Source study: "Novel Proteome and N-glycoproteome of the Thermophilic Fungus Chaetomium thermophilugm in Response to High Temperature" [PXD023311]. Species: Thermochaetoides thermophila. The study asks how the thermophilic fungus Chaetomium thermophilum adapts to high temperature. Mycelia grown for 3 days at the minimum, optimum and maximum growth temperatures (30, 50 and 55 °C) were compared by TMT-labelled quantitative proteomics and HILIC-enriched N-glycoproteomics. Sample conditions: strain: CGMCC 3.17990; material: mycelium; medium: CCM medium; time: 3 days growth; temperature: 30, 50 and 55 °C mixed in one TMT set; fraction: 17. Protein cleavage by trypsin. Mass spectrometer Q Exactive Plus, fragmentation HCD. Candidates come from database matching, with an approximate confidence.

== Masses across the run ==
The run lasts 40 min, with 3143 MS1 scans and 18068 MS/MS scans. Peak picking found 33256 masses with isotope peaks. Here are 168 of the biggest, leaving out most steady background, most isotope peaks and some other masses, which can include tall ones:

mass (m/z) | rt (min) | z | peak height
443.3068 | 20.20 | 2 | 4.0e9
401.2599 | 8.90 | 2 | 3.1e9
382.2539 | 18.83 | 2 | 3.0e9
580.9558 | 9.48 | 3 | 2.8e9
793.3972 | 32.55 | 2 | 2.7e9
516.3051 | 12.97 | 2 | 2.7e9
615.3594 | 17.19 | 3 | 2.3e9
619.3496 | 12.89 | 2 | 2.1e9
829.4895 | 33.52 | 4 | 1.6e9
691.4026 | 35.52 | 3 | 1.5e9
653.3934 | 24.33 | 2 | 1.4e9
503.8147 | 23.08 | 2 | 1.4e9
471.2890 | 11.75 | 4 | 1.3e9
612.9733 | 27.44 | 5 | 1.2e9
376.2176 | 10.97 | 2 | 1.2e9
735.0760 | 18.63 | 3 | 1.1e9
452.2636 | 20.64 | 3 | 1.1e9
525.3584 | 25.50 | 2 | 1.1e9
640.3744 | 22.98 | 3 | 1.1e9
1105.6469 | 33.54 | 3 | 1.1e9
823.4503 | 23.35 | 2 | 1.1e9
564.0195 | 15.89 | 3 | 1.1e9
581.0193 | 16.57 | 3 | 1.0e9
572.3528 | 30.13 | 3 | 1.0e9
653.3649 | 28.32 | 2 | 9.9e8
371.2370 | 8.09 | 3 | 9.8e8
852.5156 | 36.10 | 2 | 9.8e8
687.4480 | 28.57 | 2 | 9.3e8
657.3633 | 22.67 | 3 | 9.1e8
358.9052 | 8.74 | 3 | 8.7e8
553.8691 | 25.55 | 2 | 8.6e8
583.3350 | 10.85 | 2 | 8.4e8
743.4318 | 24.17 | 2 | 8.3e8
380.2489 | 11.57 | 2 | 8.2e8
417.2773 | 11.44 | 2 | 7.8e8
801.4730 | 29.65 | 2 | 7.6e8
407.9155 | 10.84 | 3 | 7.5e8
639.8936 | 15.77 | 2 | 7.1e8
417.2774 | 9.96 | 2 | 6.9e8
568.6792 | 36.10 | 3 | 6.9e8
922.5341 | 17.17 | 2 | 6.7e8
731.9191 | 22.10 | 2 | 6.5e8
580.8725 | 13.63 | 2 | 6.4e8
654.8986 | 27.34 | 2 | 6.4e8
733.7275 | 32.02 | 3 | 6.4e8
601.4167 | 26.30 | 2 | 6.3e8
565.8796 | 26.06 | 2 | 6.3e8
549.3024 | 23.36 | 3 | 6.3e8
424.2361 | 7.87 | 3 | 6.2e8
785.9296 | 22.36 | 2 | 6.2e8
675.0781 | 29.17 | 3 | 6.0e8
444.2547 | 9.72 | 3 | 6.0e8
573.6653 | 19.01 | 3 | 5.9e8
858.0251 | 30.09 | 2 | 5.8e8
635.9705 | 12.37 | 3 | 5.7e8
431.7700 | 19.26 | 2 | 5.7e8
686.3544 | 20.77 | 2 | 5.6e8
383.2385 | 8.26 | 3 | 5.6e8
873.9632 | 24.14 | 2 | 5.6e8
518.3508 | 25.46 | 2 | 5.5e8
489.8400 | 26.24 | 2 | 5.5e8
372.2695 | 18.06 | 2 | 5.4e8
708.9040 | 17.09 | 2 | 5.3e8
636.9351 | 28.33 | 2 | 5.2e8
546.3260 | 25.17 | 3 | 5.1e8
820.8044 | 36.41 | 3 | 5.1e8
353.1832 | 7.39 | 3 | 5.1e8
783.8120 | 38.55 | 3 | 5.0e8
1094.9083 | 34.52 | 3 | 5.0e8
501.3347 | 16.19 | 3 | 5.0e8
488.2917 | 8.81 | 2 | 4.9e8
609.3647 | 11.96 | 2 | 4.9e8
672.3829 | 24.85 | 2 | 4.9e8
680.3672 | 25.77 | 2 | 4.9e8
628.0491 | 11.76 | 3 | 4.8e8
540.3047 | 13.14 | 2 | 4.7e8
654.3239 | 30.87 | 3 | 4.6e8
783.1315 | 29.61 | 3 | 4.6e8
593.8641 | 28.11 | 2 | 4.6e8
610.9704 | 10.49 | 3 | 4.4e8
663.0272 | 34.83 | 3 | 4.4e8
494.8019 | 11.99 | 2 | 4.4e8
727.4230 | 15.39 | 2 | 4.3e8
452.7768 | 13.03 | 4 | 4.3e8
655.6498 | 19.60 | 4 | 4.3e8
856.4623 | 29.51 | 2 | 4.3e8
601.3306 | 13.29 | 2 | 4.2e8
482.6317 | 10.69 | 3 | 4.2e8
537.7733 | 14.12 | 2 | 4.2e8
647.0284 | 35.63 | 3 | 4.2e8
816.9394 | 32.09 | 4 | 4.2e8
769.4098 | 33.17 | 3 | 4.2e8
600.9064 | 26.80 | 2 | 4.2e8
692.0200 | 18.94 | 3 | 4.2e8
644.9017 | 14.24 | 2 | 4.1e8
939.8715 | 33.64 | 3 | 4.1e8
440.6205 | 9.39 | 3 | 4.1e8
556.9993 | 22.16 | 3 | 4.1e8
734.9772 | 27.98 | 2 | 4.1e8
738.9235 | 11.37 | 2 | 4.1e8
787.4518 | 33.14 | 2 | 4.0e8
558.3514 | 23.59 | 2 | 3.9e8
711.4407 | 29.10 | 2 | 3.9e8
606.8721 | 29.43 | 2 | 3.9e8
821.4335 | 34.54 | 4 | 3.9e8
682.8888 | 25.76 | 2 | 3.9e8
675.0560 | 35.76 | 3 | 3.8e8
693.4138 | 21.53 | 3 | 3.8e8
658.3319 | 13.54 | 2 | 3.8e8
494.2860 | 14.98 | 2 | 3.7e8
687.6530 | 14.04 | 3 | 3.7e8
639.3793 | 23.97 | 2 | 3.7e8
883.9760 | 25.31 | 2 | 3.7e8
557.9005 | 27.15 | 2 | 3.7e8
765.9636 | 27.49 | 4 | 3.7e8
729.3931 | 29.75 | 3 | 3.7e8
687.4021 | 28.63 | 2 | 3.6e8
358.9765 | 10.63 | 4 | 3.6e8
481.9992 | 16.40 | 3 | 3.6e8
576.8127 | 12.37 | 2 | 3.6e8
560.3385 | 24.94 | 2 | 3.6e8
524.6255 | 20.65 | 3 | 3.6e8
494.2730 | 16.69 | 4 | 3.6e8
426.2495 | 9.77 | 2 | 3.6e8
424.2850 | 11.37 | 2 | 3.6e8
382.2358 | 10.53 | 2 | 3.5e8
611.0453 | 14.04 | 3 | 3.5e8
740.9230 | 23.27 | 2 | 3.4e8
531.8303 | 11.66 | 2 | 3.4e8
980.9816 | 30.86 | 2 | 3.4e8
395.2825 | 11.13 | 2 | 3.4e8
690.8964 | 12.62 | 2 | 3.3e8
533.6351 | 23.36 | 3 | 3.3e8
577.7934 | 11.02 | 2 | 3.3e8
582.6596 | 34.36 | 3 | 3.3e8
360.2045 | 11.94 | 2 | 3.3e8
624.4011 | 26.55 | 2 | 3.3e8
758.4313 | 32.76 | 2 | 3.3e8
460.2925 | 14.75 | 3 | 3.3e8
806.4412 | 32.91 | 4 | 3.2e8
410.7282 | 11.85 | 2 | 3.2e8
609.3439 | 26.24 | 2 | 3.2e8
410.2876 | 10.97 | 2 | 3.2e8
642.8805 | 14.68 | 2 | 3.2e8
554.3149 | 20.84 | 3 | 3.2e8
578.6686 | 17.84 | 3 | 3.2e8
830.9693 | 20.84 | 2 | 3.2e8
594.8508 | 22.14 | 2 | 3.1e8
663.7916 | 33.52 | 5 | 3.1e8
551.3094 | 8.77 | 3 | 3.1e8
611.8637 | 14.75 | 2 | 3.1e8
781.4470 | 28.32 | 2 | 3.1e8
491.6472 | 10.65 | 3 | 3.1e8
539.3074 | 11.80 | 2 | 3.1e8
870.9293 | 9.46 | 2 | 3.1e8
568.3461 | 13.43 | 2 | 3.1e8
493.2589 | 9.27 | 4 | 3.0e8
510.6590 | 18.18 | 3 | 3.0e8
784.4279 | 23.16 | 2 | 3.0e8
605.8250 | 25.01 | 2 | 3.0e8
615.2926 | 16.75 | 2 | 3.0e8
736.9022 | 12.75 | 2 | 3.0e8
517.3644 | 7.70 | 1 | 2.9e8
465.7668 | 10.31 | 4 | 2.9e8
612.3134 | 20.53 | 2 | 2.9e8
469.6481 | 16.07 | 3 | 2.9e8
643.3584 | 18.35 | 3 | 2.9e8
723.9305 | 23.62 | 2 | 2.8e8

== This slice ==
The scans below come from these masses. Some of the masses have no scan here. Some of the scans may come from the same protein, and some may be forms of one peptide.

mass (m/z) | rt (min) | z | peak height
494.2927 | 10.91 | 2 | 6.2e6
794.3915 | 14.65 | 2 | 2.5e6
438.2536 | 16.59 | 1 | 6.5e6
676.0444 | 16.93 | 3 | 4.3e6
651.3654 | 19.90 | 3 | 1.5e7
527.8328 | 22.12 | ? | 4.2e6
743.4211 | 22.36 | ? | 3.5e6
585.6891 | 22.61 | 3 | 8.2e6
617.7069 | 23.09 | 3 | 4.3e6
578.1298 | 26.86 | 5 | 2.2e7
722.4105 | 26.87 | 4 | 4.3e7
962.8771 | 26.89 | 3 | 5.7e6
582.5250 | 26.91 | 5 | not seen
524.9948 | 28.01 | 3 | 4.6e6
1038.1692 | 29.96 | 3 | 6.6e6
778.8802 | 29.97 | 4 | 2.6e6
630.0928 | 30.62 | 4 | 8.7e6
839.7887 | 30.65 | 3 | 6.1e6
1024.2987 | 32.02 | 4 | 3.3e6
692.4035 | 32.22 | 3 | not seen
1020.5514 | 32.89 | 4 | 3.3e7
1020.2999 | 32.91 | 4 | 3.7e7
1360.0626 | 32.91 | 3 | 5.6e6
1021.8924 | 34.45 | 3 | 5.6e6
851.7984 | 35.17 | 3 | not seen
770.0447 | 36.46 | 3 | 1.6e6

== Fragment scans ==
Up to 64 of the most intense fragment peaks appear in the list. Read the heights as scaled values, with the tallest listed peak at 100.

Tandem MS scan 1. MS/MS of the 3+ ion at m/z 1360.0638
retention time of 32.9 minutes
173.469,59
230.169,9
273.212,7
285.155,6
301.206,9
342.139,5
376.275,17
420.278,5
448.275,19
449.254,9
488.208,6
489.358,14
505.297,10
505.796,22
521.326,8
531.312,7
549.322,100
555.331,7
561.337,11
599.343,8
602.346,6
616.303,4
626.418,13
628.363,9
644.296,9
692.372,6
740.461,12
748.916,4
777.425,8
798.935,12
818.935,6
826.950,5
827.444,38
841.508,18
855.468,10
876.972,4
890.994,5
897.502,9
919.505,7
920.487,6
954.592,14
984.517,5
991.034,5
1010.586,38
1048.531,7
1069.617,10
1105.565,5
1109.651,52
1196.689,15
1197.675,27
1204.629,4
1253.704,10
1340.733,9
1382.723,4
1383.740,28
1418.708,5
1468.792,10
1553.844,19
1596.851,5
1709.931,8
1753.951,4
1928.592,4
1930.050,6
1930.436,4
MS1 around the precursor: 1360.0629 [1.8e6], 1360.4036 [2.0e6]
Peak assignments: 230.169 whole tag, 273.212 a1+, 285.155 int. QGV, 301.206 b1+, 376.275 y1+, 420.278 a2+, 448.275 b2+, 489.358 y2+, 521.326 a3+, 531.312 b3-H2O+, 549.322 b3+, 561.337 int. PPPGLV, 599.343 y9++, 626.418 y3+, 628.363 b4-H2O+, 692.372 y11++, 740.461 y4+, 748.916 y12++, 777.425 y13++, 841.508 y5+, 855.468 y15++, 890.994 y16++, 897.502 b7+, 919.505 y17++, 954.592 y6+, 1010.586 b8+, 1069.617 y7+, 1109.651 b9+, 1196.689 b10+, 1197.675 y9+, 1253.704 b11+, 1340.733 b12+, 1383.740 y11+, 1468.792 b13+, 1553.844 y13+, 1596.851 b14+, 1709.931 y15+
Putative peptide: [TMT6plex]-AFTPPPGLVSGSQQGVMTLAAGAGVGIGEGADLTNHLK[TMT6plex] selected as M+1 (0.99)
Source protein: 2-oxoglutarate dehydrogenase, mitochondrial (CTHT_0001270, G0RZ09, Chaetomium thermophilum)

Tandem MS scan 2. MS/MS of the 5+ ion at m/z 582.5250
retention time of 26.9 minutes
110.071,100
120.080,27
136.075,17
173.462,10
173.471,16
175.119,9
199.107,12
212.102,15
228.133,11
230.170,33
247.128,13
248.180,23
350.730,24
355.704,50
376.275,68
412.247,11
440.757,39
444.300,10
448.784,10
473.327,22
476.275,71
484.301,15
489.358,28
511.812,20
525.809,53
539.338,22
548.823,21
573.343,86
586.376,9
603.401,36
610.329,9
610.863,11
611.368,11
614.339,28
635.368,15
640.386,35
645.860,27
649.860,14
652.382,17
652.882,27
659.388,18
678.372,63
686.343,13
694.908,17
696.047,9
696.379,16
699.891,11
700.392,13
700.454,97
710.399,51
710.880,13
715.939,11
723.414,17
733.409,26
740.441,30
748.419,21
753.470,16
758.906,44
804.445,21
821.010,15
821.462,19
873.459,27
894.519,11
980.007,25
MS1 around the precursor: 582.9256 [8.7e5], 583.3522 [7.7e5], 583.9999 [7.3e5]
Peak assignments: 110.071 immonium H, 120.080 immonium F, 212.102 int. PN, 228.133 int. NL, 230.170 whole tag, 350.730 y4++, 355.704 b4++, 376.275 y1+, 412.247 b5++, 440.757 b6++, 444.300 b2+, 476.275 b7++, 489.358 y2+, 525.809 b8++, 573.343 b3+, 586.376 y3-NH3+, 603.401 y3+, 610.863 b10++, 611.368 b10++ iso1, 652.382 b11-H2O++, 696.047 y18+++, 696.379 y18+++ iso1, 700.454 y4+, 710.399 b4+, 758.906 y11++, 873.459 y14++, 980.007 b17++
Putative peptide: [TMT6plex]-TLEHIGAVIGTAPEGFNLHPNLK[TMT6plex] with a sodium ion in place of a proton (+21.982 Da); the site is not settled (0.90)
Source protein: 2-oxoglutarate dehydrogenase, mitochondrial (CTHT_0001270, G0RZ09, Chaetomium thermophilum)

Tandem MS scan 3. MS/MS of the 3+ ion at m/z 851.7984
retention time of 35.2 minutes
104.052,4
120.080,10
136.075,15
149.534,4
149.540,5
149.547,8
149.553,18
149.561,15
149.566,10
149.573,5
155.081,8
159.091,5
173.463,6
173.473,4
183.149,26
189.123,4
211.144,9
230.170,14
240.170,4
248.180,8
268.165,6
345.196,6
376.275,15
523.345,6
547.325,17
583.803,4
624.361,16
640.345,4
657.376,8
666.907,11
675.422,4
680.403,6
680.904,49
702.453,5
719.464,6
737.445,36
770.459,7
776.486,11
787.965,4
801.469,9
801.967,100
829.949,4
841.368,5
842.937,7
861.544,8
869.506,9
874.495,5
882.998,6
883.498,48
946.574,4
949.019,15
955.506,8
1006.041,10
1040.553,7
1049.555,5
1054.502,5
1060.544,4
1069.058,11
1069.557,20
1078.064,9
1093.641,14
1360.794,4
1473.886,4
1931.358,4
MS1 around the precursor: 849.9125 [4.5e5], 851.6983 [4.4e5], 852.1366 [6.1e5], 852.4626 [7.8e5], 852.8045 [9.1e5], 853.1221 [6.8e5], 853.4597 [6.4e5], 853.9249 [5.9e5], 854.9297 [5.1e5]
Peak assignments: 104.052 immonium M, 120.080 immonium F, 136.075 immonium Y, 155.081 int. PG, 183.149 int. PI-CO, 189.123 y2+, 211.144 int. PI, 230.170 whole tag, 268.165 int. PGL, 345.196 b1+, 547.325 b5++, 624.361 b7++, 680.904 b8++, 702.453 b2+, 737.445 b9++, 801.967 b10++, 874.495 b11-H2O++, 883.498 b11++, 946.574 b4+, 949.019 b12++, 1006.041 b13++, 1040.553 b14-H2O++, 1049.555 b14++, 1069.058 b15-H2O++, 1069.557 b15-NH3++, 1078.064 b15++, 1093.641 b5+, 1360.794 b8+, 1473.886 b9+
Putative peptide: [TMT6plex]-DK[TMT6plex]PFFPGLIEYMNSGPIVA (0.99)
Source protein: Nucleoside diphosphate kinase (CTHT_0064950, G0SG41, Chaetomium thermophilum)

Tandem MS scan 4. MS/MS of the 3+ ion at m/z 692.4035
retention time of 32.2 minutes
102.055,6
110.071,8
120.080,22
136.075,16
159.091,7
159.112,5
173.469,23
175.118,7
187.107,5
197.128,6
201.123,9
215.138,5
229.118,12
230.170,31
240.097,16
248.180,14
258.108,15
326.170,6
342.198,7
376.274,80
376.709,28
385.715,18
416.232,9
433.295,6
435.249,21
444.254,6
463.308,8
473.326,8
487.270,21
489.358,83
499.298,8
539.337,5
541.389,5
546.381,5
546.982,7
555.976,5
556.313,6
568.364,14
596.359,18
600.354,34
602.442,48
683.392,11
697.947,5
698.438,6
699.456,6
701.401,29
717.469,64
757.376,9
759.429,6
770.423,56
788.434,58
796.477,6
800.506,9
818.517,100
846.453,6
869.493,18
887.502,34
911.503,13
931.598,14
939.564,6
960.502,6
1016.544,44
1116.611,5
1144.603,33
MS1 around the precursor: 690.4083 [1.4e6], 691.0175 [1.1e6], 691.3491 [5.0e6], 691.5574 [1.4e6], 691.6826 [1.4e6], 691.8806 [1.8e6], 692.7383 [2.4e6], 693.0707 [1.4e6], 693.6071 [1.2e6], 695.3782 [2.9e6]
Peak assignments: 102.055 immonium E, 159.112 int. SV-CO, 187.107 int. SV, 197.128 int. LT-H2O, 201.123 int. VE-CO, 215.138 int. LT, 229.118 int. VE, 230.170 whole tag, 240.097 int. EQ-H2O, 258.108 int. EQ, 376.274 y1+, 416.232 b2+, 487.270 b3+, 489.358 y2+, 600.354 b4+, 602.442 y3+, 683.392 b5-H2O+, 699.456 y4-H2O+, 701.401 b5+, 717.469 y4+, 770.423 b6-H2O+, 788.434 b6+, 800.506 y5-H2O+, 818.517 y5+, 869.493 b7-H2O+, 887.502 b7+, 931.598 y6+, 1016.544 b8+, 1116.611 a9+, 1144.603 b9+
Putative peptide: [TMT6plex]-ADALTSVEQITN[Deamidated]LLK[TMT6plex] (0.99)
Source protein: Putative thiamin pyrophosphate binding protein (CTHT_0021400, G0S3I7, Chaetomium thermophilum)

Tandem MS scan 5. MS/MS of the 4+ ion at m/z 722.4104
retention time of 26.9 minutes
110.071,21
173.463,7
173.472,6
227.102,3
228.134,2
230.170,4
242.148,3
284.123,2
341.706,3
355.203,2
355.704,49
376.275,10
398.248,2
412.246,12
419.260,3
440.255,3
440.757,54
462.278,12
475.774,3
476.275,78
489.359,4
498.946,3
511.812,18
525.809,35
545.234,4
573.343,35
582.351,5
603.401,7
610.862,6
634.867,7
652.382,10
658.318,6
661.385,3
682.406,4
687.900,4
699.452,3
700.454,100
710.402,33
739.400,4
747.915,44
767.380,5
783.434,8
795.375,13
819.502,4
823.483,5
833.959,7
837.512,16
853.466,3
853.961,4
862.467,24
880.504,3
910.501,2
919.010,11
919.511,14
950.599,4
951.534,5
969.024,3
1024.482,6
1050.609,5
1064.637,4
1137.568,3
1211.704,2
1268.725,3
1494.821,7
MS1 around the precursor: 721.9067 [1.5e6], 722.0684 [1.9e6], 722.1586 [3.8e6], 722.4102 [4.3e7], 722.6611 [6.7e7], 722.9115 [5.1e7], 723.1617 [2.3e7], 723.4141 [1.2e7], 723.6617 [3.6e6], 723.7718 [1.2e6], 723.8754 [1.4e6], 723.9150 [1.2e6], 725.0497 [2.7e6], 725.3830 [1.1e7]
Relative to scan 2, the neutral mass is about 21.98 Da lighter. Recurring here: scan 2's b6++, b7++, b8++, b10++, y1+, y2+, y3+ and y4+. Shifted by that mass, divided by the ion's charge: that scan's b17++ to 969.024, y11++ to 747.915, y14++ to 862.467.
Peak assignments: 110.071 immonium H, 227.102 int. PE, 228.134 int. NL, 230.170 whole tag, 242.148 int. IGA, 284.123 int. PEG, 355.704 b4++, 376.275 y1+, 412.246 b5++, 419.260 y5++, 440.757 b6++, 476.275 b7++, 489.359 y2+, 498.946 y11+++, 525.809 b8++, 545.234 int. PEGFN, 573.343 b3+, 582.351 b9++, 603.401 y3+, 610.862 b10++, 634.867 y9++, 652.382 b11-H2O++, 658.318 int. PEGFNL, 661.385 b11++, 682.406 a4+, 687.900 b12-H2O++, 700.454 y4+, 710.402 b4+, 739.400 y11-NH3++, 747.915 y11++, 783.434 y12++, 823.483 b5+, 833.959 y13++, 837.512 y5+, 853.466 y14-H2O++, 853.961 y14-NH3++, 862.467 y14++, 880.504 b6+, 910.501 y15-NH3++, 919.010 y15++, 919.511 y15++ iso1, 950.599 y6+, 969.024 b17++, 1050.609 b8+, 1064.637 y7+, 1211.704 y8+, 1268.725 y9+, 1494.821 y11+
Putative peptide: [TMT6plex]-TLEHIGAVIGTAPEGFNLHPNLK[TMT6plex] (0.99)
Source protein: 2-oxoglutarate dehydrogenase, mitochondrial (CTHT_0001270, G0RZ09, Chaetomium thermophilum)

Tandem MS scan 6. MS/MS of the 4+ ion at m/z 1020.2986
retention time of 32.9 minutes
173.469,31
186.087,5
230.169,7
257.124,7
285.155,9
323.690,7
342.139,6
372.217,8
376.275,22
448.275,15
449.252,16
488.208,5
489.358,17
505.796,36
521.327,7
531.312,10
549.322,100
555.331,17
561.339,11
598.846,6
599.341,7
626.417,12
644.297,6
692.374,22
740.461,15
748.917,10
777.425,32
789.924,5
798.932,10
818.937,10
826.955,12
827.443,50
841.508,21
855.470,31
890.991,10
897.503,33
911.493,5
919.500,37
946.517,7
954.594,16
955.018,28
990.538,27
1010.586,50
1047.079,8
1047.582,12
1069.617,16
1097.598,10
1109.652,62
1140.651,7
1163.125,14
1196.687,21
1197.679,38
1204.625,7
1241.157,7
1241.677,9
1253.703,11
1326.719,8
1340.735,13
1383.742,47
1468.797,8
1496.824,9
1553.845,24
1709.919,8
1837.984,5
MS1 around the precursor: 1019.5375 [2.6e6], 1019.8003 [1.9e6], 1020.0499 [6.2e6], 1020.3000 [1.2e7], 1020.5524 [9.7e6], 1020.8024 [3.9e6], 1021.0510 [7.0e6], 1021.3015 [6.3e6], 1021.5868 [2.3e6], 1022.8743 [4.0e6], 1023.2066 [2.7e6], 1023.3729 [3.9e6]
Peak assignments: 186.087 int. QG, 230.169 whole tag, 257.124 int. QQ, 285.155 int. QGV, 376.275 y1+, 448.275 b2+, 489.358 y2+, 521.327 a3+, 531.312 b3-H2O+, 549.322 b3+, 561.339 int. PPPGLV, 599.341 y9++, 626.417 y3+, 692.374 y11++, 740.461 y4+, 748.917 y12++, 777.425 y13++, 826.955 y14++, 841.508 y5+, 855.470 y15++, 890.991 y16++, 897.503 b7+, 919.500 y17++, 954.594 y6+, 955.018 y18++, 990.538 y19++, 1010.586 b8+, 1047.079 y20++, 1047.582 y20++ iso1, 1069.617 y7+, 1097.598 y21++, 1109.652 b9+, 1140.651 y8+, 1163.125 y22++, 1196.687 b10+, 1197.679 y9+, 1241.157 y24++, 1253.703 b11+, 1326.719 y10+, 1340.735 b12+, 1383.742 y11+, 1468.797 b13+, 1496.824 y12+, 1553.845 y13+, 1709.919 y15+, 1837.984 y17+
Putative peptide: [TMT6plex]-AFTPPPGLVSGSQQGVMTLAAGAGVGIGEGADLTNHLK[TMT6plex] selected as M+1 (0.99)
Source protein: 2-oxoglutarate dehydrogenase, mitochondrial (CTHT_0001270, G0RZ09, Chaetomium thermophilum)

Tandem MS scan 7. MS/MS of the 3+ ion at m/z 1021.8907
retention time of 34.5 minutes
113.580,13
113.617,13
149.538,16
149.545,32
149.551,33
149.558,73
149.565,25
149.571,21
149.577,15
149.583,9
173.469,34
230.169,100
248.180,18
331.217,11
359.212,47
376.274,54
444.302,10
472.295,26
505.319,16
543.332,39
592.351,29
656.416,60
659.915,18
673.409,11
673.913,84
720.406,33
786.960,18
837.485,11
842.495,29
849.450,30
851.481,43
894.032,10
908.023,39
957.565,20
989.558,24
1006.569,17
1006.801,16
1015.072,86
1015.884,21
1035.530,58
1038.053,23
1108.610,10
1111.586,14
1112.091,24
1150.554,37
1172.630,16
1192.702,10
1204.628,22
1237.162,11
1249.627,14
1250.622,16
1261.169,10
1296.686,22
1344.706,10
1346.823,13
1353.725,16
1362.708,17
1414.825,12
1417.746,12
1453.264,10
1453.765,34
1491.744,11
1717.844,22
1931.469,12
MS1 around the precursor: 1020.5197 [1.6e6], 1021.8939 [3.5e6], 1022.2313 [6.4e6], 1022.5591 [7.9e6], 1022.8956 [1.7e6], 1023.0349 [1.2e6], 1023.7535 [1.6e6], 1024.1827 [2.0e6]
Peak assignments: 230.169 whole tag, 331.217 a1+, 359.212 b1+, 376.274 y1+, 444.302 a2+, 472.295 b2+, 505.319 y2+, 543.332 b3+, 592.351 y3+, 656.416 b4+, 673.913 b7++, 720.406 y4+, 786.960 b9++, 842.495 b5+, 849.450 y5+, 851.481 b10++, 908.023 b11++, 957.565 b12++, 989.558 b6+, 1015.072 b13++, 1015.884 prec-H2O+++, 1035.530 y6+, 1038.053 y13++, 1111.586 y14++, 1112.091 y14++ iso1, 1150.554 y7+, 1172.630 b15++, 1204.628 y15++, 1249.627 y8+, 1250.622 y8+ iso1, 1261.169 y16++, 1296.686 y17++, 1344.706 b18++, 1346.823 b7+, 1362.708 y9+, 1491.744 y10+, 1717.844 y12+
Putative peptide: [TMT6plex]-EIALWFK[TMT6plex]PEELVDWEQSQ[Deamidated]K[TMT6plex] (0.99)
Source protein: Nucleoside diphosphate kinase (CTHT_0064950, G0SG41, Chaetomium thermophilum)

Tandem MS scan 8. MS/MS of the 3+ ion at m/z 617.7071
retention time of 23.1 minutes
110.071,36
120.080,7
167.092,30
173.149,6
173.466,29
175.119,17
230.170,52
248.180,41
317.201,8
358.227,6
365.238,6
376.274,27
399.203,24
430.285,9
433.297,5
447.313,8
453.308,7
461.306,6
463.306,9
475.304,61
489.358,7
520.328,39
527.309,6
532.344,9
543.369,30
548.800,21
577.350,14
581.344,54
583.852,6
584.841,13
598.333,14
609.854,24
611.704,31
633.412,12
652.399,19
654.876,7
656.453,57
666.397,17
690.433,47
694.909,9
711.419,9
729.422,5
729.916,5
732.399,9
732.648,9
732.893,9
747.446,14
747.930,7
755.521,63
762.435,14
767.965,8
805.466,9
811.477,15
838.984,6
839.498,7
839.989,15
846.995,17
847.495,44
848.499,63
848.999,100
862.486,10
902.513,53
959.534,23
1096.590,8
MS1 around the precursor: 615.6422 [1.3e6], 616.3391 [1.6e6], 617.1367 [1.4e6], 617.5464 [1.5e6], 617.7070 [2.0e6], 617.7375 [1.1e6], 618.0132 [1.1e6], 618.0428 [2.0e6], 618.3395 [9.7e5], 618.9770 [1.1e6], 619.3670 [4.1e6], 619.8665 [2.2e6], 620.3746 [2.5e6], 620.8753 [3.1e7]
Peak assignments: 110.071 immonium H, 230.170 whole tag, 317.201 b1+, 376.274 y1+, 430.285 b2+, 463.306 y2+, 475.304 b6++, 520.328 y3+, 543.369 b3+, 548.800 y8++, 581.344 b8++, 598.333 y9++, 609.854 b9++, 611.704 prec-H2O+++, 633.412 y4+, 654.876 y10++, 656.453 b4+, 666.397 b10++, 690.433 y5+, 694.909 b11++, 711.419 y11++, 729.422 b12-H2O++, 755.521 b5+, 767.965 y12++, 805.466 y6+, 902.513 y7+, 1096.590 y8+
Putative peptide: [TMT6plex]-SLLLVH[Carbamidomethyl]PDGLGSK[TMT6plex] (0.75)
Source protein: Putative thiamin pyrophosphate binding protein (CTHT_0021400, G0S3I7, Chaetomium thermophilum), if the peptide is right

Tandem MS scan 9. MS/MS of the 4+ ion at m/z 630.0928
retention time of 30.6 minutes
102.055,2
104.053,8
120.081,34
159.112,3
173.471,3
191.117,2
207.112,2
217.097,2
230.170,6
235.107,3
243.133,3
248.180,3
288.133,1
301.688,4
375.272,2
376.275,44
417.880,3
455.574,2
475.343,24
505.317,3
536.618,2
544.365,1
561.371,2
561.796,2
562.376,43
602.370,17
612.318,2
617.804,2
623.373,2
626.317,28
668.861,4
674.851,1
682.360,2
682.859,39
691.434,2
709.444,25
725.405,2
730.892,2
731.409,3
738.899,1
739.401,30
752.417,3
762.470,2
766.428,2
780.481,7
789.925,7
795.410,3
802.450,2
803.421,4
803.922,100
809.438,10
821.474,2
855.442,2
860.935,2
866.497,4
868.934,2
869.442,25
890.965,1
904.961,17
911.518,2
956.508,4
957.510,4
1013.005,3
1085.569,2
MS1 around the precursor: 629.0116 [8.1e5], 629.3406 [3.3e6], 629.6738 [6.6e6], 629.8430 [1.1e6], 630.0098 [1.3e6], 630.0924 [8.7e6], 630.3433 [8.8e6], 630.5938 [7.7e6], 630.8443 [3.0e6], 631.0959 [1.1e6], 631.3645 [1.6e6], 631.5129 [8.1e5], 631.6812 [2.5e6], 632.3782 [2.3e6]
Peak assignments: 102.055 immonium E, 104.053 immonium M, 120.081 immonium F, 207.112 int. FS-CO, 217.097 int. FS-H2O, 230.170 whole tag, 235.107 int. FS, 243.133 int. EL, 376.275 y1+, 417.880 b8+++, 455.574 b9+++, 475.343 y2+, 544.365 y3-H2O+, 561.796 b7++, 562.376 y3+, 617.804 b8-NH3++, 626.317 b8++, 682.859 b9++, 691.434 y4-H2O+, 709.444 y4+, 730.892 b10-NH3++, 739.401 b10++, 762.470 y5-H2O+, 780.481 y5+, 795.410 b11-NH3++, 803.922 b11++, 860.935 b12-NH3++, 869.442 b12++, 904.961 b13++, 911.518 y6+, 1013.005 b15-H2O++
Putative peptide: [TMT6plex]-NHVREEQELLEMAFSVK[TMT6plex] (0.99)
Source protein: 2-oxoglutarate dehydrogenase, mitochondrial (CTHT_0001270, G0RZ09, Chaetomium thermophilum)
Probably mixed in: [TMT6plex]-VFFEGFQAEPEK[TMT6plex] (3+), giving 505.317 y2+, 602.370 y3+, 623.373 b3+, 731.409 y4+, 752.417 b4+, 802.450 y5+, 809.438 b5+, 956.508 b6+

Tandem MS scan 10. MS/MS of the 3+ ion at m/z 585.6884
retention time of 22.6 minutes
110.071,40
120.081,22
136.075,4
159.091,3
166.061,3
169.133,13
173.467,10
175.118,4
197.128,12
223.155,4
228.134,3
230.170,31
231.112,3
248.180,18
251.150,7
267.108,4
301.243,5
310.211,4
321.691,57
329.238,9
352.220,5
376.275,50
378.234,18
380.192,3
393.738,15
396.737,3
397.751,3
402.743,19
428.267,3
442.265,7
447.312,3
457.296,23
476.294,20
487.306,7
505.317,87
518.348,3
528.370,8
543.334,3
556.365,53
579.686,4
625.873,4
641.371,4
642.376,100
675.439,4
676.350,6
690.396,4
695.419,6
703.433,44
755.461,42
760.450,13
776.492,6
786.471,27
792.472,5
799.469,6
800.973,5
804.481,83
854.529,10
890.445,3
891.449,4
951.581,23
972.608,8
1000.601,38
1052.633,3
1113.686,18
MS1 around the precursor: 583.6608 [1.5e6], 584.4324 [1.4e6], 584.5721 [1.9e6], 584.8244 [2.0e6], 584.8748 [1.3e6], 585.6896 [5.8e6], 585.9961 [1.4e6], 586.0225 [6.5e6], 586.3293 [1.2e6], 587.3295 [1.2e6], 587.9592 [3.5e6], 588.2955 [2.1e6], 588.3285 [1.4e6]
Peak assignments: 110.071 immonium H, 120.081 immonium F, 169.133 int. PV-CO, 197.128 int. PV, 223.155 int. LH-CO, 228.134 int. QV, 230.170 whole tag, 251.150 int. LH, 267.108 int. HE, 301.243 a1+, 310.211 int. PVL, 321.691 y3++, 329.238 b1+, 376.275 y1+, 378.234 y4++, 380.192 int. LHE, 457.296 b2+, 476.294 y6++, 487.306 y2-H2O+, 505.317 y2+, 528.370 a3+, 556.365 b3+, 579.686 prec-H2O+++, 625.873 b9++, 641.371 y9-NH3++, 642.376 y3+, 675.439 a4+, 690.396 b10++, 703.433 b4+, 755.461 y4+, 786.471 b5-H2O+, 804.481 b5+, 854.529 y5+, 951.581 y6+, 972.608 a7+, 1000.601 b7+, 1052.633 y7+, 1113.686 b8+
Putative peptide: [TMT6plex]-VQVFTPVLHEK[TMT6plex] (0.99)
Source protein: Xylanolytic transcriptional activator regulatory domain-containing protein (CTHT_0031030, G0S480, Chaetomium thermophilum)

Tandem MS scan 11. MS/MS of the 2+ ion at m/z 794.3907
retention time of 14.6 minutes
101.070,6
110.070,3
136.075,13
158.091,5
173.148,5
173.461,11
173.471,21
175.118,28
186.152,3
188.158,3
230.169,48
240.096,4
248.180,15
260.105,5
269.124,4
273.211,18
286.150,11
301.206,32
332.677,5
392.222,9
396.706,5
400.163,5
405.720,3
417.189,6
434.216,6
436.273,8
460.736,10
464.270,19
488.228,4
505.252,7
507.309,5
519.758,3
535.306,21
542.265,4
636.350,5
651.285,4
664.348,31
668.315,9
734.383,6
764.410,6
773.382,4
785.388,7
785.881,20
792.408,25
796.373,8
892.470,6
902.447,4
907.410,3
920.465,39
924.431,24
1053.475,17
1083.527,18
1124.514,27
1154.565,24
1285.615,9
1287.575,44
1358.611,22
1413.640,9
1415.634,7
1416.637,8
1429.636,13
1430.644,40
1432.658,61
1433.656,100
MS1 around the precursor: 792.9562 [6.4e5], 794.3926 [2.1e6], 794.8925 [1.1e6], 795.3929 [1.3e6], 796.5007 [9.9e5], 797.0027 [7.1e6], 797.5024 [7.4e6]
Peak assignments: 101.070 immonium Q, 136.075 immonium Y, 158.091 y1-NH3+, 175.118 y1+, 230.169 whole tag, 260.105 int. MQ, 273.211 a1+, 286.150 y2-NH3+, 301.206 b1+, 417.189 y3-NH3+, 434.216 y3+, 436.273 a2+, 464.270 b2+, 488.228 y4-NH3+, 505.252 y4+, 507.309 a3+, 535.306 b3+, 636.350 a4+, 651.285 y5-NH3+, 664.348 b4+, 668.315 y5+, 764.410 a5+, 785.388 prec-H2O++, 785.881 prec-NH3++, 792.408 b5+, 796.373 y6+, 892.470 a6+, 902.447 b6-H2O+, 907.410 y7-NH3+, 920.465 b6+, 924.431 y7+, 1053.475 y8+, 1083.527 b7+, 1124.514 y9+, 1154.565 b8+, 1285.615 b9+, 1287.575 y10+
Putative peptide: [TMT6plex]-AYAEQQYAMQR (0.99)
Source protein: tRNA N(3)-methylcytidine methyltransferase (CTHT_0066740, G0SGL3, Chaetomium thermophilum)

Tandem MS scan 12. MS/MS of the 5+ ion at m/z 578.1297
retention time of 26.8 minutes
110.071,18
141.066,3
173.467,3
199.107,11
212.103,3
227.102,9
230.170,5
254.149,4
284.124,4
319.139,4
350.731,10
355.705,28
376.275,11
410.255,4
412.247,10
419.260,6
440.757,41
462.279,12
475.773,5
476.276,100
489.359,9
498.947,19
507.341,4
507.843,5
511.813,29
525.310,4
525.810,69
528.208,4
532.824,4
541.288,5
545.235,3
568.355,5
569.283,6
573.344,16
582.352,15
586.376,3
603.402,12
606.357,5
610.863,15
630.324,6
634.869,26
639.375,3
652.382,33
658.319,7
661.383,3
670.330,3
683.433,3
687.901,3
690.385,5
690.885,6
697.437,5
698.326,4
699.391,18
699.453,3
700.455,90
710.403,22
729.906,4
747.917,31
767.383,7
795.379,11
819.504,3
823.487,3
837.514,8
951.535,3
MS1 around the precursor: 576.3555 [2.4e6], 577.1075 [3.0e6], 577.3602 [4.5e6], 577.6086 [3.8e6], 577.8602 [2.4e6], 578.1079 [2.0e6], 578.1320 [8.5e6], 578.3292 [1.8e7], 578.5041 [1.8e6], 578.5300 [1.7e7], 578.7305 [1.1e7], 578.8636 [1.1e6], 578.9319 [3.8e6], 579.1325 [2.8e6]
Same neutral mass as scan 5, at another charge and at about the same time. Shared peaks include that scan's y2+, y3+, y4+, y5+, y5++, y9++, y11++ and y11+++.
Peak assignments: 110.071 immonium H, 199.107 int. PE-CO, 212.103 int. PN, 227.102 int. PE, 230.170 whole tag, 284.124 int. PEG, 319.139 int. GFN, 350.731 y4++, 355.705 b4++, 376.275 y1+, 412.247 b5++, 419.260 y5++, 440.757 b6++, 476.276 b7++, 489.359 y2+, 498.947 y11+++, 525.810 b8++, 532.824 y7++, 545.235 int. PEGFN, 573.344 b3+, 582.352 b9++, 586.376 y3-NH3+, 603.402 y3+, 606.357 y8++, 610.863 b10++, 634.869 y9++, 652.382 b11-H2O++, 658.319 int. PEGFNL, 661.383 b11++, 683.433 y4-NH3+, 687.901 b12-H2O++, 690.385 y10-H2O++, 690.885 y10-H2O++ iso1, 699.391 y10++, 700.455 y4+, 710.403 b4+, 747.917 y11++, 823.487 b5+, 837.514 y5+
Putative peptide: [TMT6plex]-TLEHIGAVIGTAPEGFNLHPNLK[TMT6plex] (0.99)
Source protein: 2-oxoglutarate dehydrogenase, mitochondrial (CTHT_0001270, G0RZ09, Chaetomium thermophilum)

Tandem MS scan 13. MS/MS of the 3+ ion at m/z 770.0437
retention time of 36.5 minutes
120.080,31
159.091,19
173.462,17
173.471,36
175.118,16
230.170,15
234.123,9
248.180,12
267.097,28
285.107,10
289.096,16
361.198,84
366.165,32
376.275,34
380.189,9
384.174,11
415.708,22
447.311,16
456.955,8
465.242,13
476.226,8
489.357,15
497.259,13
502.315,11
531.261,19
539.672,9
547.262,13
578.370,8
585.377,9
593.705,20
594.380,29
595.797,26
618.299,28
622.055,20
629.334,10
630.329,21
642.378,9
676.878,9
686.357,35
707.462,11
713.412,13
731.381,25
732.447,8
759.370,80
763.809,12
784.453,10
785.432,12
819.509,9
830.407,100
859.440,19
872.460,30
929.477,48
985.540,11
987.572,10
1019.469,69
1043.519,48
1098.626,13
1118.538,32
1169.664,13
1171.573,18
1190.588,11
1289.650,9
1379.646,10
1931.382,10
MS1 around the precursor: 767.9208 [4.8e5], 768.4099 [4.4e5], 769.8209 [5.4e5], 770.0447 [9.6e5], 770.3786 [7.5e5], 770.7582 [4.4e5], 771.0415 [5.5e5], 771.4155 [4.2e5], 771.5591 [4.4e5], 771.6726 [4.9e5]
Peak assignments: 120.080 immonium F, 159.091 immonium W, 175.118 y1+, 230.170 whole tag, 289.096 int. C[Carbamidomethyl]Q, 361.198 y2+, 476.226 y3+, 531.261 b3+, 547.262 y4+, 618.299 y5+, 630.329 b4+, 731.381 y6+, 759.370 b5+, 830.407 b6+, 859.440 y7+, 929.477 b7+, 1019.469 y8+, 1043.519 b8+, 1118.538 y9+, 1190.588 b9+, 1289.650 b10+, 1379.646 y11+
Putative peptide: [TMT6plex]-ADDVEAVNFVC[Carbamidomethyl]QLAADWR (0.99)
Source protein: 2-oxoglutarate dehydrogenase, mitochondrial (CTHT_0001270, G0RZ09, Chaetomium thermophilum)

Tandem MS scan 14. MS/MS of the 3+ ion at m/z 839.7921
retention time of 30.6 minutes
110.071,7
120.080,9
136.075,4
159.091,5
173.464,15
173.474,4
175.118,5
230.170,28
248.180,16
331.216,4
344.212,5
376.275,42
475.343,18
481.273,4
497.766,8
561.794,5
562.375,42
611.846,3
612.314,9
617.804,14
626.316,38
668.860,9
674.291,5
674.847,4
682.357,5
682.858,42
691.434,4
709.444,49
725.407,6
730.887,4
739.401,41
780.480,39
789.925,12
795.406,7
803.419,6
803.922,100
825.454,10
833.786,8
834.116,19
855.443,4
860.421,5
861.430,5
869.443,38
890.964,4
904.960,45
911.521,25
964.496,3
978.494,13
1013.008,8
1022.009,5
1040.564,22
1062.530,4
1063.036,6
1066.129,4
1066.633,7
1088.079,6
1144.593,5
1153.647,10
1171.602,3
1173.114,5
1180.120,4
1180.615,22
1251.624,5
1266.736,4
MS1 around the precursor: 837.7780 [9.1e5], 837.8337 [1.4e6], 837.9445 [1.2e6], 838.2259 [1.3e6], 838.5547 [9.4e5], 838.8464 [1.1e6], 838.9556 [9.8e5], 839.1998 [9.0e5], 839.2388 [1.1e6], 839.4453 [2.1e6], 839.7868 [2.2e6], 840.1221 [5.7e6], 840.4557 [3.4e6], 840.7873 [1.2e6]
Same neutral mass as scan 9, in a different charge state and at about the same time. The peaks in common include that scan's b12++, b13++, y1+, y2+, y3+, y4+, y5+ and y6+.
Peak assignments: 110.071 immonium H, 120.080 immonium F, 230.170 whole tag, 344.212 b1+, 376.275 y1+, 475.343 y2+, 481.273 b2+, 497.766 b6++, 561.794 b7++, 562.375 y3+, 617.804 b8-NH3++, 626.316 b8++, 682.858 b9++, 691.434 y4-H2O+, 709.444 y4+, 730.887 b10-NH3++, 739.401 b10++, 780.480 y5+, 795.406 b11-NH3++, 803.922 b11++, 833.786 prec-H2O+++, 834.116 prec-NH3+++, 869.443 b12++, 904.960 b13++, 911.521 y6+, 978.494 b14++, 1013.008 b15-H2O++, 1022.009 b15++, 1040.564 y7+, 1062.530 b16-H2O++, 1063.036 b16-NH3++, 1153.647 y8+, 1251.624 b8+, 1266.736 y9+
Putative peptide: [TMT6plex]-NHVREEQELLEMAFSVK[TMT6plex] (0.90)
Source protein: 2-oxoglutarate dehydrogenase, mitochondrial (CTHT_0001270, G0RZ09, Chaetomium thermophilum)

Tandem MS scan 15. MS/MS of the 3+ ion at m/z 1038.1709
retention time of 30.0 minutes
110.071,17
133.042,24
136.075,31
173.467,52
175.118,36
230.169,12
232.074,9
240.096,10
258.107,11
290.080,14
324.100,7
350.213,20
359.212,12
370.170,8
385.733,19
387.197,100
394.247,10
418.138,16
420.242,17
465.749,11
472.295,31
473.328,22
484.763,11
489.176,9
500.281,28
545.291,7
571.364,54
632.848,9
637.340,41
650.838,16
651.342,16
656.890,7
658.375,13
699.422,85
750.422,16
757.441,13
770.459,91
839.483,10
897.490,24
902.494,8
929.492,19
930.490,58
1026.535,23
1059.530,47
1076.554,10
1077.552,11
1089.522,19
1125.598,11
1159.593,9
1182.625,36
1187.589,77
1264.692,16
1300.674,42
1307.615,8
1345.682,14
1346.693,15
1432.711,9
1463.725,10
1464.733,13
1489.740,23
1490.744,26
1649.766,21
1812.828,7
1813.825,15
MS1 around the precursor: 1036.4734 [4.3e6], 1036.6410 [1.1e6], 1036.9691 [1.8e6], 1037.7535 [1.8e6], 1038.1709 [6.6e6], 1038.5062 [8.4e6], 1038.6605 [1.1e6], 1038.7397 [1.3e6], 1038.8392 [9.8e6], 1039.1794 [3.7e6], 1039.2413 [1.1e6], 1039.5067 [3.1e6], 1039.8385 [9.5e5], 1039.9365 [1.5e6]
Peak assignments: 110.071 immonium H, 133.042 immonium C(cam), 136.075 immonium Y, 175.118 y1+, 230.169 whole tag, 232.074 int. AC[Carbamidomethyl], 240.096 int. EQ-H2O, 258.107 int. EQ, 290.080 int. C[Carbamidomethyl]E, 324.100 int. YC[Carbamidomethyl], 359.212 b1+, 370.170 y3-NH3+, 387.197 y3+, 418.138 int. C[Carbamidomethyl]EQ, 472.295 b2+, 489.176 int. QAC[Carbamidomethyl]E, 500.281 y4+, 571.364 b3+, 637.340 y5+, 699.422 b4+, 750.422 y6+, 770.459 b5+, 897.490 y7+, 902.494 a6+, 930.490 b6+, 1026.535 y8+, 1059.530 b7+, 1125.598 y9+, 1159.593 a8+, 1182.625 y10+, 1187.589 b8+, 1300.674 b9+, 1345.682 y11+, 1346.693 y11+ iso1, 1432.711 y12+, 1463.725 b10+, 1464.733 b10+ iso1, 1489.740 y13+, 1490.744 y13+ iso1, 1649.766 y14+, 1812.828 y15+, 1813.825 y15+ iso1
Putative peptide: [TMT6plex]-EIVQAC[Carbamidomethyl]EQIYC[Carbamidomethyl]GSYGVEFIHIPDR (0.99)
Source protein: 2-oxoglutarate dehydrogenase, mitochondrial (CTHT_0001270, G0RZ09, Chaetomium thermophilum)

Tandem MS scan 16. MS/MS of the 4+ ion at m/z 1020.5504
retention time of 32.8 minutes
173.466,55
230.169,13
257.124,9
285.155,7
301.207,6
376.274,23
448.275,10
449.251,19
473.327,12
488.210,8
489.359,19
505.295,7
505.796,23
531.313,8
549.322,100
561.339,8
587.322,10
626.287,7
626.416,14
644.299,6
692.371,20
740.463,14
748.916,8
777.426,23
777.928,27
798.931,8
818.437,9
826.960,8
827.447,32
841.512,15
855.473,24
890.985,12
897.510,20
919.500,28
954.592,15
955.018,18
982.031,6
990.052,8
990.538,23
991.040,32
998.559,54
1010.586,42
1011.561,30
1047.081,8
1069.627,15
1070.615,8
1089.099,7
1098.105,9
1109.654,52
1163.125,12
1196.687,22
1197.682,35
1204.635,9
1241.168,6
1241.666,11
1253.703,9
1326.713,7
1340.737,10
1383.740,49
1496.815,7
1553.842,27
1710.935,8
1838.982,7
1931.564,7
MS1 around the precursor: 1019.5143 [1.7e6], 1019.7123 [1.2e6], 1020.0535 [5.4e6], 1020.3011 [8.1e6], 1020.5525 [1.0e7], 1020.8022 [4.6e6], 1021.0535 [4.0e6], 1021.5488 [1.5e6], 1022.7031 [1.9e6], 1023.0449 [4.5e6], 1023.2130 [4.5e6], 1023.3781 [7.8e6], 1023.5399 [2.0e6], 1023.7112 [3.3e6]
Peak assignments: 230.169 whole tag, 257.124 int. QQ, 285.155 int. QGV, 301.207 b1+, 376.274 y1+, 448.275 b2+, 489.359 y2+, 531.313 b3-H2O+, 549.322 b3+, 561.339 int. PPPGLV, 626.416 y3+, 692.371 y11++, 740.463 y4+, 748.916 y12++, 777.426 y13++, 777.928 y13++ iso1, 826.960 y14++, 841.512 y5+, 855.473 y15++, 890.985 y16++, 897.510 b7+, 919.500 y17++, 954.592 y6+, 955.018 y18++, 982.031 y19-NH3++, 990.538 y19++, 991.040 y19++ iso1, 1010.586 b8+, 1047.081 y20++, 1069.627 y7+, 1089.099 y21-NH3++, 1109.654 b9+, 1163.125 y22++, 1196.687 b10+, 1197.682 y9+, 1241.168 y24++, 1241.666 y24++ iso1, 1253.703 b11+, 1326.713 y10+, 1340.737 b12+, 1383.740 y11+, 1496.815 y12+, 1553.842 y13+
Putative peptide: [TMT6plex]-AFTPPPGLVSGSQQGVMTLAAGAGVGIGEGADLTNHLK[TMT6plex] selected as M+2 (0.99)
Source protein: 2-oxoglutarate dehydrogenase, mitochondrial (CTHT_0001270, G0RZ09, Chaetomium thermophilum)

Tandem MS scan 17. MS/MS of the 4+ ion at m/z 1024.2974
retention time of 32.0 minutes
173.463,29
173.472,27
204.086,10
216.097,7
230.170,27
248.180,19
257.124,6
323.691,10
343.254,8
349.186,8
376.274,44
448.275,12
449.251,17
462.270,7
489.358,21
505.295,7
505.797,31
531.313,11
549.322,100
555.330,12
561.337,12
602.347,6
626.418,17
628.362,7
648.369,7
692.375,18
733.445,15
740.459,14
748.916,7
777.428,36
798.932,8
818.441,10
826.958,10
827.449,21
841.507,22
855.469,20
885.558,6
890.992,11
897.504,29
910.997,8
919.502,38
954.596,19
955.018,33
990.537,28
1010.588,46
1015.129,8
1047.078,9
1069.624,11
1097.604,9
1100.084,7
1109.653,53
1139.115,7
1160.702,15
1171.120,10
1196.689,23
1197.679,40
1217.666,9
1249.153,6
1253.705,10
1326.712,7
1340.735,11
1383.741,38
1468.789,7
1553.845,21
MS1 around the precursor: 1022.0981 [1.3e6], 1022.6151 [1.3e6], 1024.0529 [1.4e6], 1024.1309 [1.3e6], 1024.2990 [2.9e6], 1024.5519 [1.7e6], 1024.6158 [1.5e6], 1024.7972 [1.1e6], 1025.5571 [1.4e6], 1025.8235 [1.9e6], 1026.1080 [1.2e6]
Peak assignments: 216.097 int. SQ, 230.170 whole tag, 257.124 int. QQ, 349.186 int. PPPG, 376.274 y1+, 448.275 b2+, 462.270 int. PPPGL, 489.358 y2+, 531.313 b3-H2O+, 549.322 b3+, 561.337 int. PPPGLV, 626.418 y3+, 628.362 b4-H2O+, 692.375 y11++, 740.459 y4+, 748.916 y12++, 777.428 y13++, 818.441 y14-NH3++, 826.958 y14++, 841.507 y5+, 855.469 y15++, 890.992 y16++, 897.504 b7+, 910.997 y17-NH3++, 919.502 y17++, 954.596 y6+, 955.018 y18++, 990.537 y19++, 1010.588 b8+, 1047.078 y20++, 1069.624 y7+, 1097.604 y21++, 1109.653 b9+, 1139.115 y22-CH4SO++, 1171.120 y22++, 1196.689 b10+, 1197.679 y9+, 1249.153 y24++, 1253.705 b11+, 1326.712 y10+, 1340.735 b12+, 1383.741 y11+, 1468.789 b13+, 1553.845 y13+
Putative peptide: [TMT6plex]-AFTPPPGLVSGSQQGVM[Oxidation]TLAAGAGVGIGEGADLTNHLK[TMT6plex] selected as M+1 (0.99)
Source protein: 2-oxoglutarate dehydrogenase, mitochondrial (CTHT_0001270, G0RZ09, Chaetomium thermophilum)

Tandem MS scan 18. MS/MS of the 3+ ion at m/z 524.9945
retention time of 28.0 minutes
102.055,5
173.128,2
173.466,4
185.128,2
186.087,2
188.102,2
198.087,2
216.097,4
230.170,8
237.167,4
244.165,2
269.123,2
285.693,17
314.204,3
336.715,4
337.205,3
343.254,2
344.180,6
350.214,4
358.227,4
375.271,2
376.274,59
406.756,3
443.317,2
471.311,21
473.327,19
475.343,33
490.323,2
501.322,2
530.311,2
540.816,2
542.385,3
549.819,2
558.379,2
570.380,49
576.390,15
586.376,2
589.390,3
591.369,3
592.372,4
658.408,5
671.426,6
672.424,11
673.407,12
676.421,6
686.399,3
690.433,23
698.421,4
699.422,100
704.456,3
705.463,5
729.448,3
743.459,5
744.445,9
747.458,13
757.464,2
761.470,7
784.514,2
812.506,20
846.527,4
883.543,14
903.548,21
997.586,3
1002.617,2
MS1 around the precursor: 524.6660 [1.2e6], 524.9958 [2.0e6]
Peak assignments: 102.055 immonium E, 185.128 int. AL, 186.087 int. AN, 188.102 int. NT-CO, 198.087 int. NT-H2O, 216.097 int. NT, 230.170 whole tag, 336.715 y4-H2O++, 337.205 y4-NH3++, 358.227 b2+, 376.274 y1+, 443.317 a3+, 471.311 b3+, 475.343 y2+, 542.385 a4+, 558.379 y3-H2O+, 570.380 b4+, 576.390 y3+, 671.426 a5+, 672.424 y4-H2O+, 673.407 y4-NH3+, 690.433 y4+, 699.422 b5+, 743.459 y5-H2O+, 744.445 y5-NH3+, 761.470 y5+, 784.514 a6+, 812.506 b6+, 883.543 b7+, 997.586 b8+
Putative peptide: [TMT6plex]-GALVELANTVK[TMT6plex] (0.99)
Source protein: Putative thiamin pyrophosphate binding protein (CTHT_0021400, G0S3I7, Chaetomium thermophilum)

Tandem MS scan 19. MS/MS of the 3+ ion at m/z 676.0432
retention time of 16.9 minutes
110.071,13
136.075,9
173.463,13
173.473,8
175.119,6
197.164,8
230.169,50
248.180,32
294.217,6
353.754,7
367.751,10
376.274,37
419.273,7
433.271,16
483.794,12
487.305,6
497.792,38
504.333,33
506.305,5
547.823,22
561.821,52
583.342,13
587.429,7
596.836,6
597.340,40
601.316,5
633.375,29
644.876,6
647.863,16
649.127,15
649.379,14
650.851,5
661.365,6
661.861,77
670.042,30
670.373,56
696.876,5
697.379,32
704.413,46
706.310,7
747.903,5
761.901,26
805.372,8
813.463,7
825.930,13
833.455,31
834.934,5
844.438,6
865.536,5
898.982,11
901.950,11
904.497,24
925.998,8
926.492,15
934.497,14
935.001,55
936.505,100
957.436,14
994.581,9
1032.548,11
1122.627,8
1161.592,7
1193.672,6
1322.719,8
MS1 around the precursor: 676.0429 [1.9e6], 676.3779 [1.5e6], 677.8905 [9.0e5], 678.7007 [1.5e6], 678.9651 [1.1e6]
Peak assignments: 230.169 whole tag, 294.217 b1++, 367.751 b2++, 376.274 y1+, 433.271 b3++, 487.305 y2-NH3+, 497.792 b4++, 504.333 y2+, 561.821 b5++, 587.429 b1+, 597.340 b6++, 633.375 y3+, 661.861 b7++, 670.042 prec-H2O+++, 670.373 prec-NH3+++, 697.379 b8++, 704.413 y4+, 761.901 b9++, 825.930 b10++, 833.455 y5+, 865.536 b3+, 904.497 y6+, 994.581 b4+, 1032.548 y7+, 1122.627 b5+, 1161.592 y8+, 1193.672 b6+, 1322.719 b7+
Putative peptide: [TMT6plex]-K[TMT6plex]FMEQAEAEQK[TMT6plex] (0.99)
Source protein: ATP synthase subunit K, mitochondrial (CTHT_0036790, G0S7L8, Chaetomium thermophilum)

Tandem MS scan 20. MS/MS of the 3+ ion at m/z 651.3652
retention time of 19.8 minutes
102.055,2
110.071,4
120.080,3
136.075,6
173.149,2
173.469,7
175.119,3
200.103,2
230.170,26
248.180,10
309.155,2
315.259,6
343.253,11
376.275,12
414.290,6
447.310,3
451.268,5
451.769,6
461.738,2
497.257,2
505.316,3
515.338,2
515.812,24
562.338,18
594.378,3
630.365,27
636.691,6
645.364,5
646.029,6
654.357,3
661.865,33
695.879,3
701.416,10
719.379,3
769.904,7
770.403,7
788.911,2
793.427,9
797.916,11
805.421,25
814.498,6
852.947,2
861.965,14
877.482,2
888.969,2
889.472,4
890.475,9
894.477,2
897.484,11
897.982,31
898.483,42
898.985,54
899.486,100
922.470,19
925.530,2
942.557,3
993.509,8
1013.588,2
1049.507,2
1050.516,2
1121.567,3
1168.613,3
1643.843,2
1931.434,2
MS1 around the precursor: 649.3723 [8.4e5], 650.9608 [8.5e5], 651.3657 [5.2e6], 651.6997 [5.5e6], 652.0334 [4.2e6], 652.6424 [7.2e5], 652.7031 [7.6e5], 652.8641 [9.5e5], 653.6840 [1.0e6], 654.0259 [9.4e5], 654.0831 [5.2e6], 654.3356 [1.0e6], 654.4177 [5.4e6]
Peak assignments: 102.055 immonium E, 136.075 immonium Y, 230.170 whole tag, 315.259 a1+, 343.253 b1+, 376.275 y1+, 414.290 b2+, 505.316 y2+, 515.338 b3+, 515.812 y7++, 562.338 y3+, 630.365 b4+, 645.364 prec-H2O+++, 661.865 y9++, 695.879 b10++, 701.416 y4-NH3+, 719.379 y10++, 769.904 y11++, 770.403 y11++ iso1, 788.911 b12++, 793.427 b5+, 805.421 y12++, 814.498 y5-NH3+, 894.477 a6+, 922.470 b6+, 942.557 y6-NH3+, 993.509 b7+, 1013.588 y7-NH3+, 1121.567 b8+
Putative peptide: [TMT6plex]-LATDYEAQLRGEK[TMT6plex] (0.99)
Source protein: Putative thiamin pyrophosphate binding protein (CTHT_0021400, G0S3I7, Chaetomium thermophilum)

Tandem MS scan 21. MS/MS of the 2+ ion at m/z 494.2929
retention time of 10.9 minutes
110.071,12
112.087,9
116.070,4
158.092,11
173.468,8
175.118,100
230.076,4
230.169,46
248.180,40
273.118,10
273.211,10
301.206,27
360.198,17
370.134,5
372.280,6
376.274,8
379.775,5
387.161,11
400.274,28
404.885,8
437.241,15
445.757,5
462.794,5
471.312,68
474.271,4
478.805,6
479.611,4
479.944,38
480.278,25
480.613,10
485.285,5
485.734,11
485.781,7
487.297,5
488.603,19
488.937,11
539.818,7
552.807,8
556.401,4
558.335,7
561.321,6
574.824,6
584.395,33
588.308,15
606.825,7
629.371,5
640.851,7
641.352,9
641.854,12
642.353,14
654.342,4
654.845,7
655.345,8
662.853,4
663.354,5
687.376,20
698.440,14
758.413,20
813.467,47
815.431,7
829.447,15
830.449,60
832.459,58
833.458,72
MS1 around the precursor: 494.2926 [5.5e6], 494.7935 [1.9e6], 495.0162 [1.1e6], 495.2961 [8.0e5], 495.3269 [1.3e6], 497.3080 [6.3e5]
Peak assignments: 112.087 immonium R-NH3, 158.092 y1-NH3+, 175.118 y1+, 230.169 whole tag, 273.118 y2-NH3+, 273.211 a1+, 301.206 b1+, 372.280 a2+, 387.161 y3-NH3+, 400.274 b2+, 471.312 b3+, 485.285 prec-H2O++, 485.781 prec-NH3++, 556.401 a4+, 584.395 b4+, 588.308 y5+, 687.376 y6+, 698.440 b5+, 813.467 b6+
Putative peptide: [TMT6plex]-AVAINDR (0.99)
Source protein: t-SNARE coiled-coil homology domain-containing protein (CTHT_0011500, G0S0W7, Chaetomium thermophilum)

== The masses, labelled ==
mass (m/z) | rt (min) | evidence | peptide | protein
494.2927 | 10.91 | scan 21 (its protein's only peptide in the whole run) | [TMT6plex]-AVAINDR | t-SNARE coiled-coil homology domain-containing protein (G0S0W7) (rests on one peptide)
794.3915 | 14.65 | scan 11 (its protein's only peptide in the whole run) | [TMT6plex]-AYAEQQYAMQR | tRNA N(3)-methylcytidine methyltransferase (G0SGL3) (rests on one peptide)
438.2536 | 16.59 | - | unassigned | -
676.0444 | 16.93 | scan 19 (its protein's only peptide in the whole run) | [TMT6plex]-K[TMT6plex]FMEQAEAEQK[TMT6plex] | ATP synthase subunit K, mitochondrial (G0S7L8) (rests on one peptide)
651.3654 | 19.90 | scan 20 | [TMT6plex]-LATDYEAQLRGEK[TMT6plex] | Putative thiamin pyrophosphate binding protein (G0S3I7)
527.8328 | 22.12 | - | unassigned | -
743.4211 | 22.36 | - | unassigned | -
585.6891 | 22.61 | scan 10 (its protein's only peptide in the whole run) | [TMT6plex]-VQVFTPVLHEK[TMT6plex] | Xylanolytic transcriptional activator regulatory domain-containing protein (G0S480) (rests on one peptide)
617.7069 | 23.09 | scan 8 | [TMT6plex]-SLLLVH[Carbamidomethyl]PDGLGSK[TMT6plex] (uncertain) | Putative thiamin pyrophosphate binding protein (G0S3I7), if the peptide is right
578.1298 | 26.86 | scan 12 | [TMT6plex]-TLEHIGAVIGTAPEGFNLHPNLK[TMT6plex] | 2-oxoglutarate dehydrogenase, mitochondrial (G0RZ09)
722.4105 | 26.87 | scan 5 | [TMT6plex]-TLEHIGAVIGTAPEGFNLHPNLK[TMT6plex] | 2-oxoglutarate dehydrogenase, mitochondrial (G0RZ09)
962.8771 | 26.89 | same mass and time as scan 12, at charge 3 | [TMT6plex]-TLEHIGAVIGTAPEGFNLHPNLK[TMT6plex] | 2-oxoglutarate dehydrogenase, mitochondrial (G0RZ09)
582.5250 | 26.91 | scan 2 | [TMT6plex]-TLEHIGAVIGTAPEGFNLHPNLK[TMT6plex] plus a sodium ion in place of a proton (+21.982 Da), site not determined | 2-oxoglutarate dehydrogenase, mitochondrial (G0RZ09)
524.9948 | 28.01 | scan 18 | [TMT6plex]-GALVELANTVK[TMT6plex] | Putative thiamin pyrophosphate binding protein (G0S3I7)
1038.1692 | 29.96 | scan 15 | [TMT6plex]-EIVQAC[Carbamidomethyl]EQIYC[Carbamidomethyl]GSYGVEFIHIPDR | 2-oxoglutarate dehydrogenase, mitochondrial (G0RZ09)
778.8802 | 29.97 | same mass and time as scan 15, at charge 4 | [TMT6plex]-EIVQAC[Carbamidomethyl]EQIYC[Carbamidomethyl]GSYGVEFIHIPDR | 2-oxoglutarate dehydrogenase, mitochondrial (G0RZ09)
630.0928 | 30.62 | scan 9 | [TMT6plex]-NHVREEQELLEMAFSVK[TMT6plex] | 2-oxoglutarate dehydrogenase, mitochondrial (G0RZ09)
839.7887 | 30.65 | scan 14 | [TMT6plex]-NHVREEQELLEMAFSVK[TMT6plex] | 2-oxoglutarate dehydrogenase, mitochondrial (G0RZ09)
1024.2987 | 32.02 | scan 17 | [TMT6plex]-AFTPPPGLVSGSQQGVM[Oxidation]TLAAGAGVGIGEGADLTNHLK[TMT6plex] selected as M+1 | 2-oxoglutarate dehydrogenase, mitochondrial (G0RZ09)
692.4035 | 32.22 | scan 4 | [TMT6plex]-ADALTSVEQITN[Deamidated]LLK[TMT6plex] | Putative thiamin pyrophosphate binding protein (G0S3I7)
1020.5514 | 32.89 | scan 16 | [TMT6plex]-AFTPPPGLVSGSQQGVMTLAAGAGVGIGEGADLTNHLK[TMT6plex] selected as M+2 | 2-oxoglutarate dehydrogenase, mitochondrial (G0RZ09)
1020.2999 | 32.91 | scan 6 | [TMT6plex]-AFTPPPGLVSGSQQGVMTLAAGAGVGIGEGADLTNHLK[TMT6plex] selected as M+1 | 2-oxoglutarate dehydrogenase, mitochondrial (G0RZ09)
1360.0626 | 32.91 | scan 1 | [TMT6plex]-AFTPPPGLVSGSQQGVMTLAAGAGVGIGEGADLTNHLK[TMT6plex] selected as M+1 | 2-oxoglutarate dehydrogenase, mitochondrial (G0RZ09)
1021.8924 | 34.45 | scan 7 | [TMT6plex]-EIALWFK[TMT6plex]PEELVDWEQSQ[Deamidated]K[TMT6plex] | Nucleoside diphosphate kinase (G0SG41)
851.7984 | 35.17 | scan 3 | [TMT6plex]-DK[TMT6plex]PFFPGLIEYMNSGPIVA | Nucleoside diphosphate kinase (G0SG41)
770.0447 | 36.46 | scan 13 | [TMT6plex]-ADDVEAVNFVC[Carbamidomethyl]QLAADWR | 2-oxoglutarate dehydrogenase, mitochondrial (G0RZ09)

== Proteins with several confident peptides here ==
- Scans 1, 2, 5, 6, 9, 12, 13, 14, 15, 16 and 17: 5 peptides of 2-oxoglutarate dehydrogenase, mitochondrial (CTHT_0001270, G0RZ09, Chaetomium thermophilum). These scans cover residues 106-143, 219-242, 491-508, 627-649 and 1019-1035 of its 1042 residues.
- Scans 3 and 7: 2 peptides of Nucleoside diphosphate kinase (CTHT_0064950, G0SG41, Chaetomium thermophilum). These scans cover residues 57-75 and 129-147 of its 152 residues.
- Scans 4, 18 and 20: 3 peptides of Putative thiamin pyrophosphate binding protein (CTHT_0021400, G0S3I7, Chaetomium thermophilum). These scans cover residues 345-355, 440-454 and 560-572 of its 699 residues. Scan 8 may belong here too.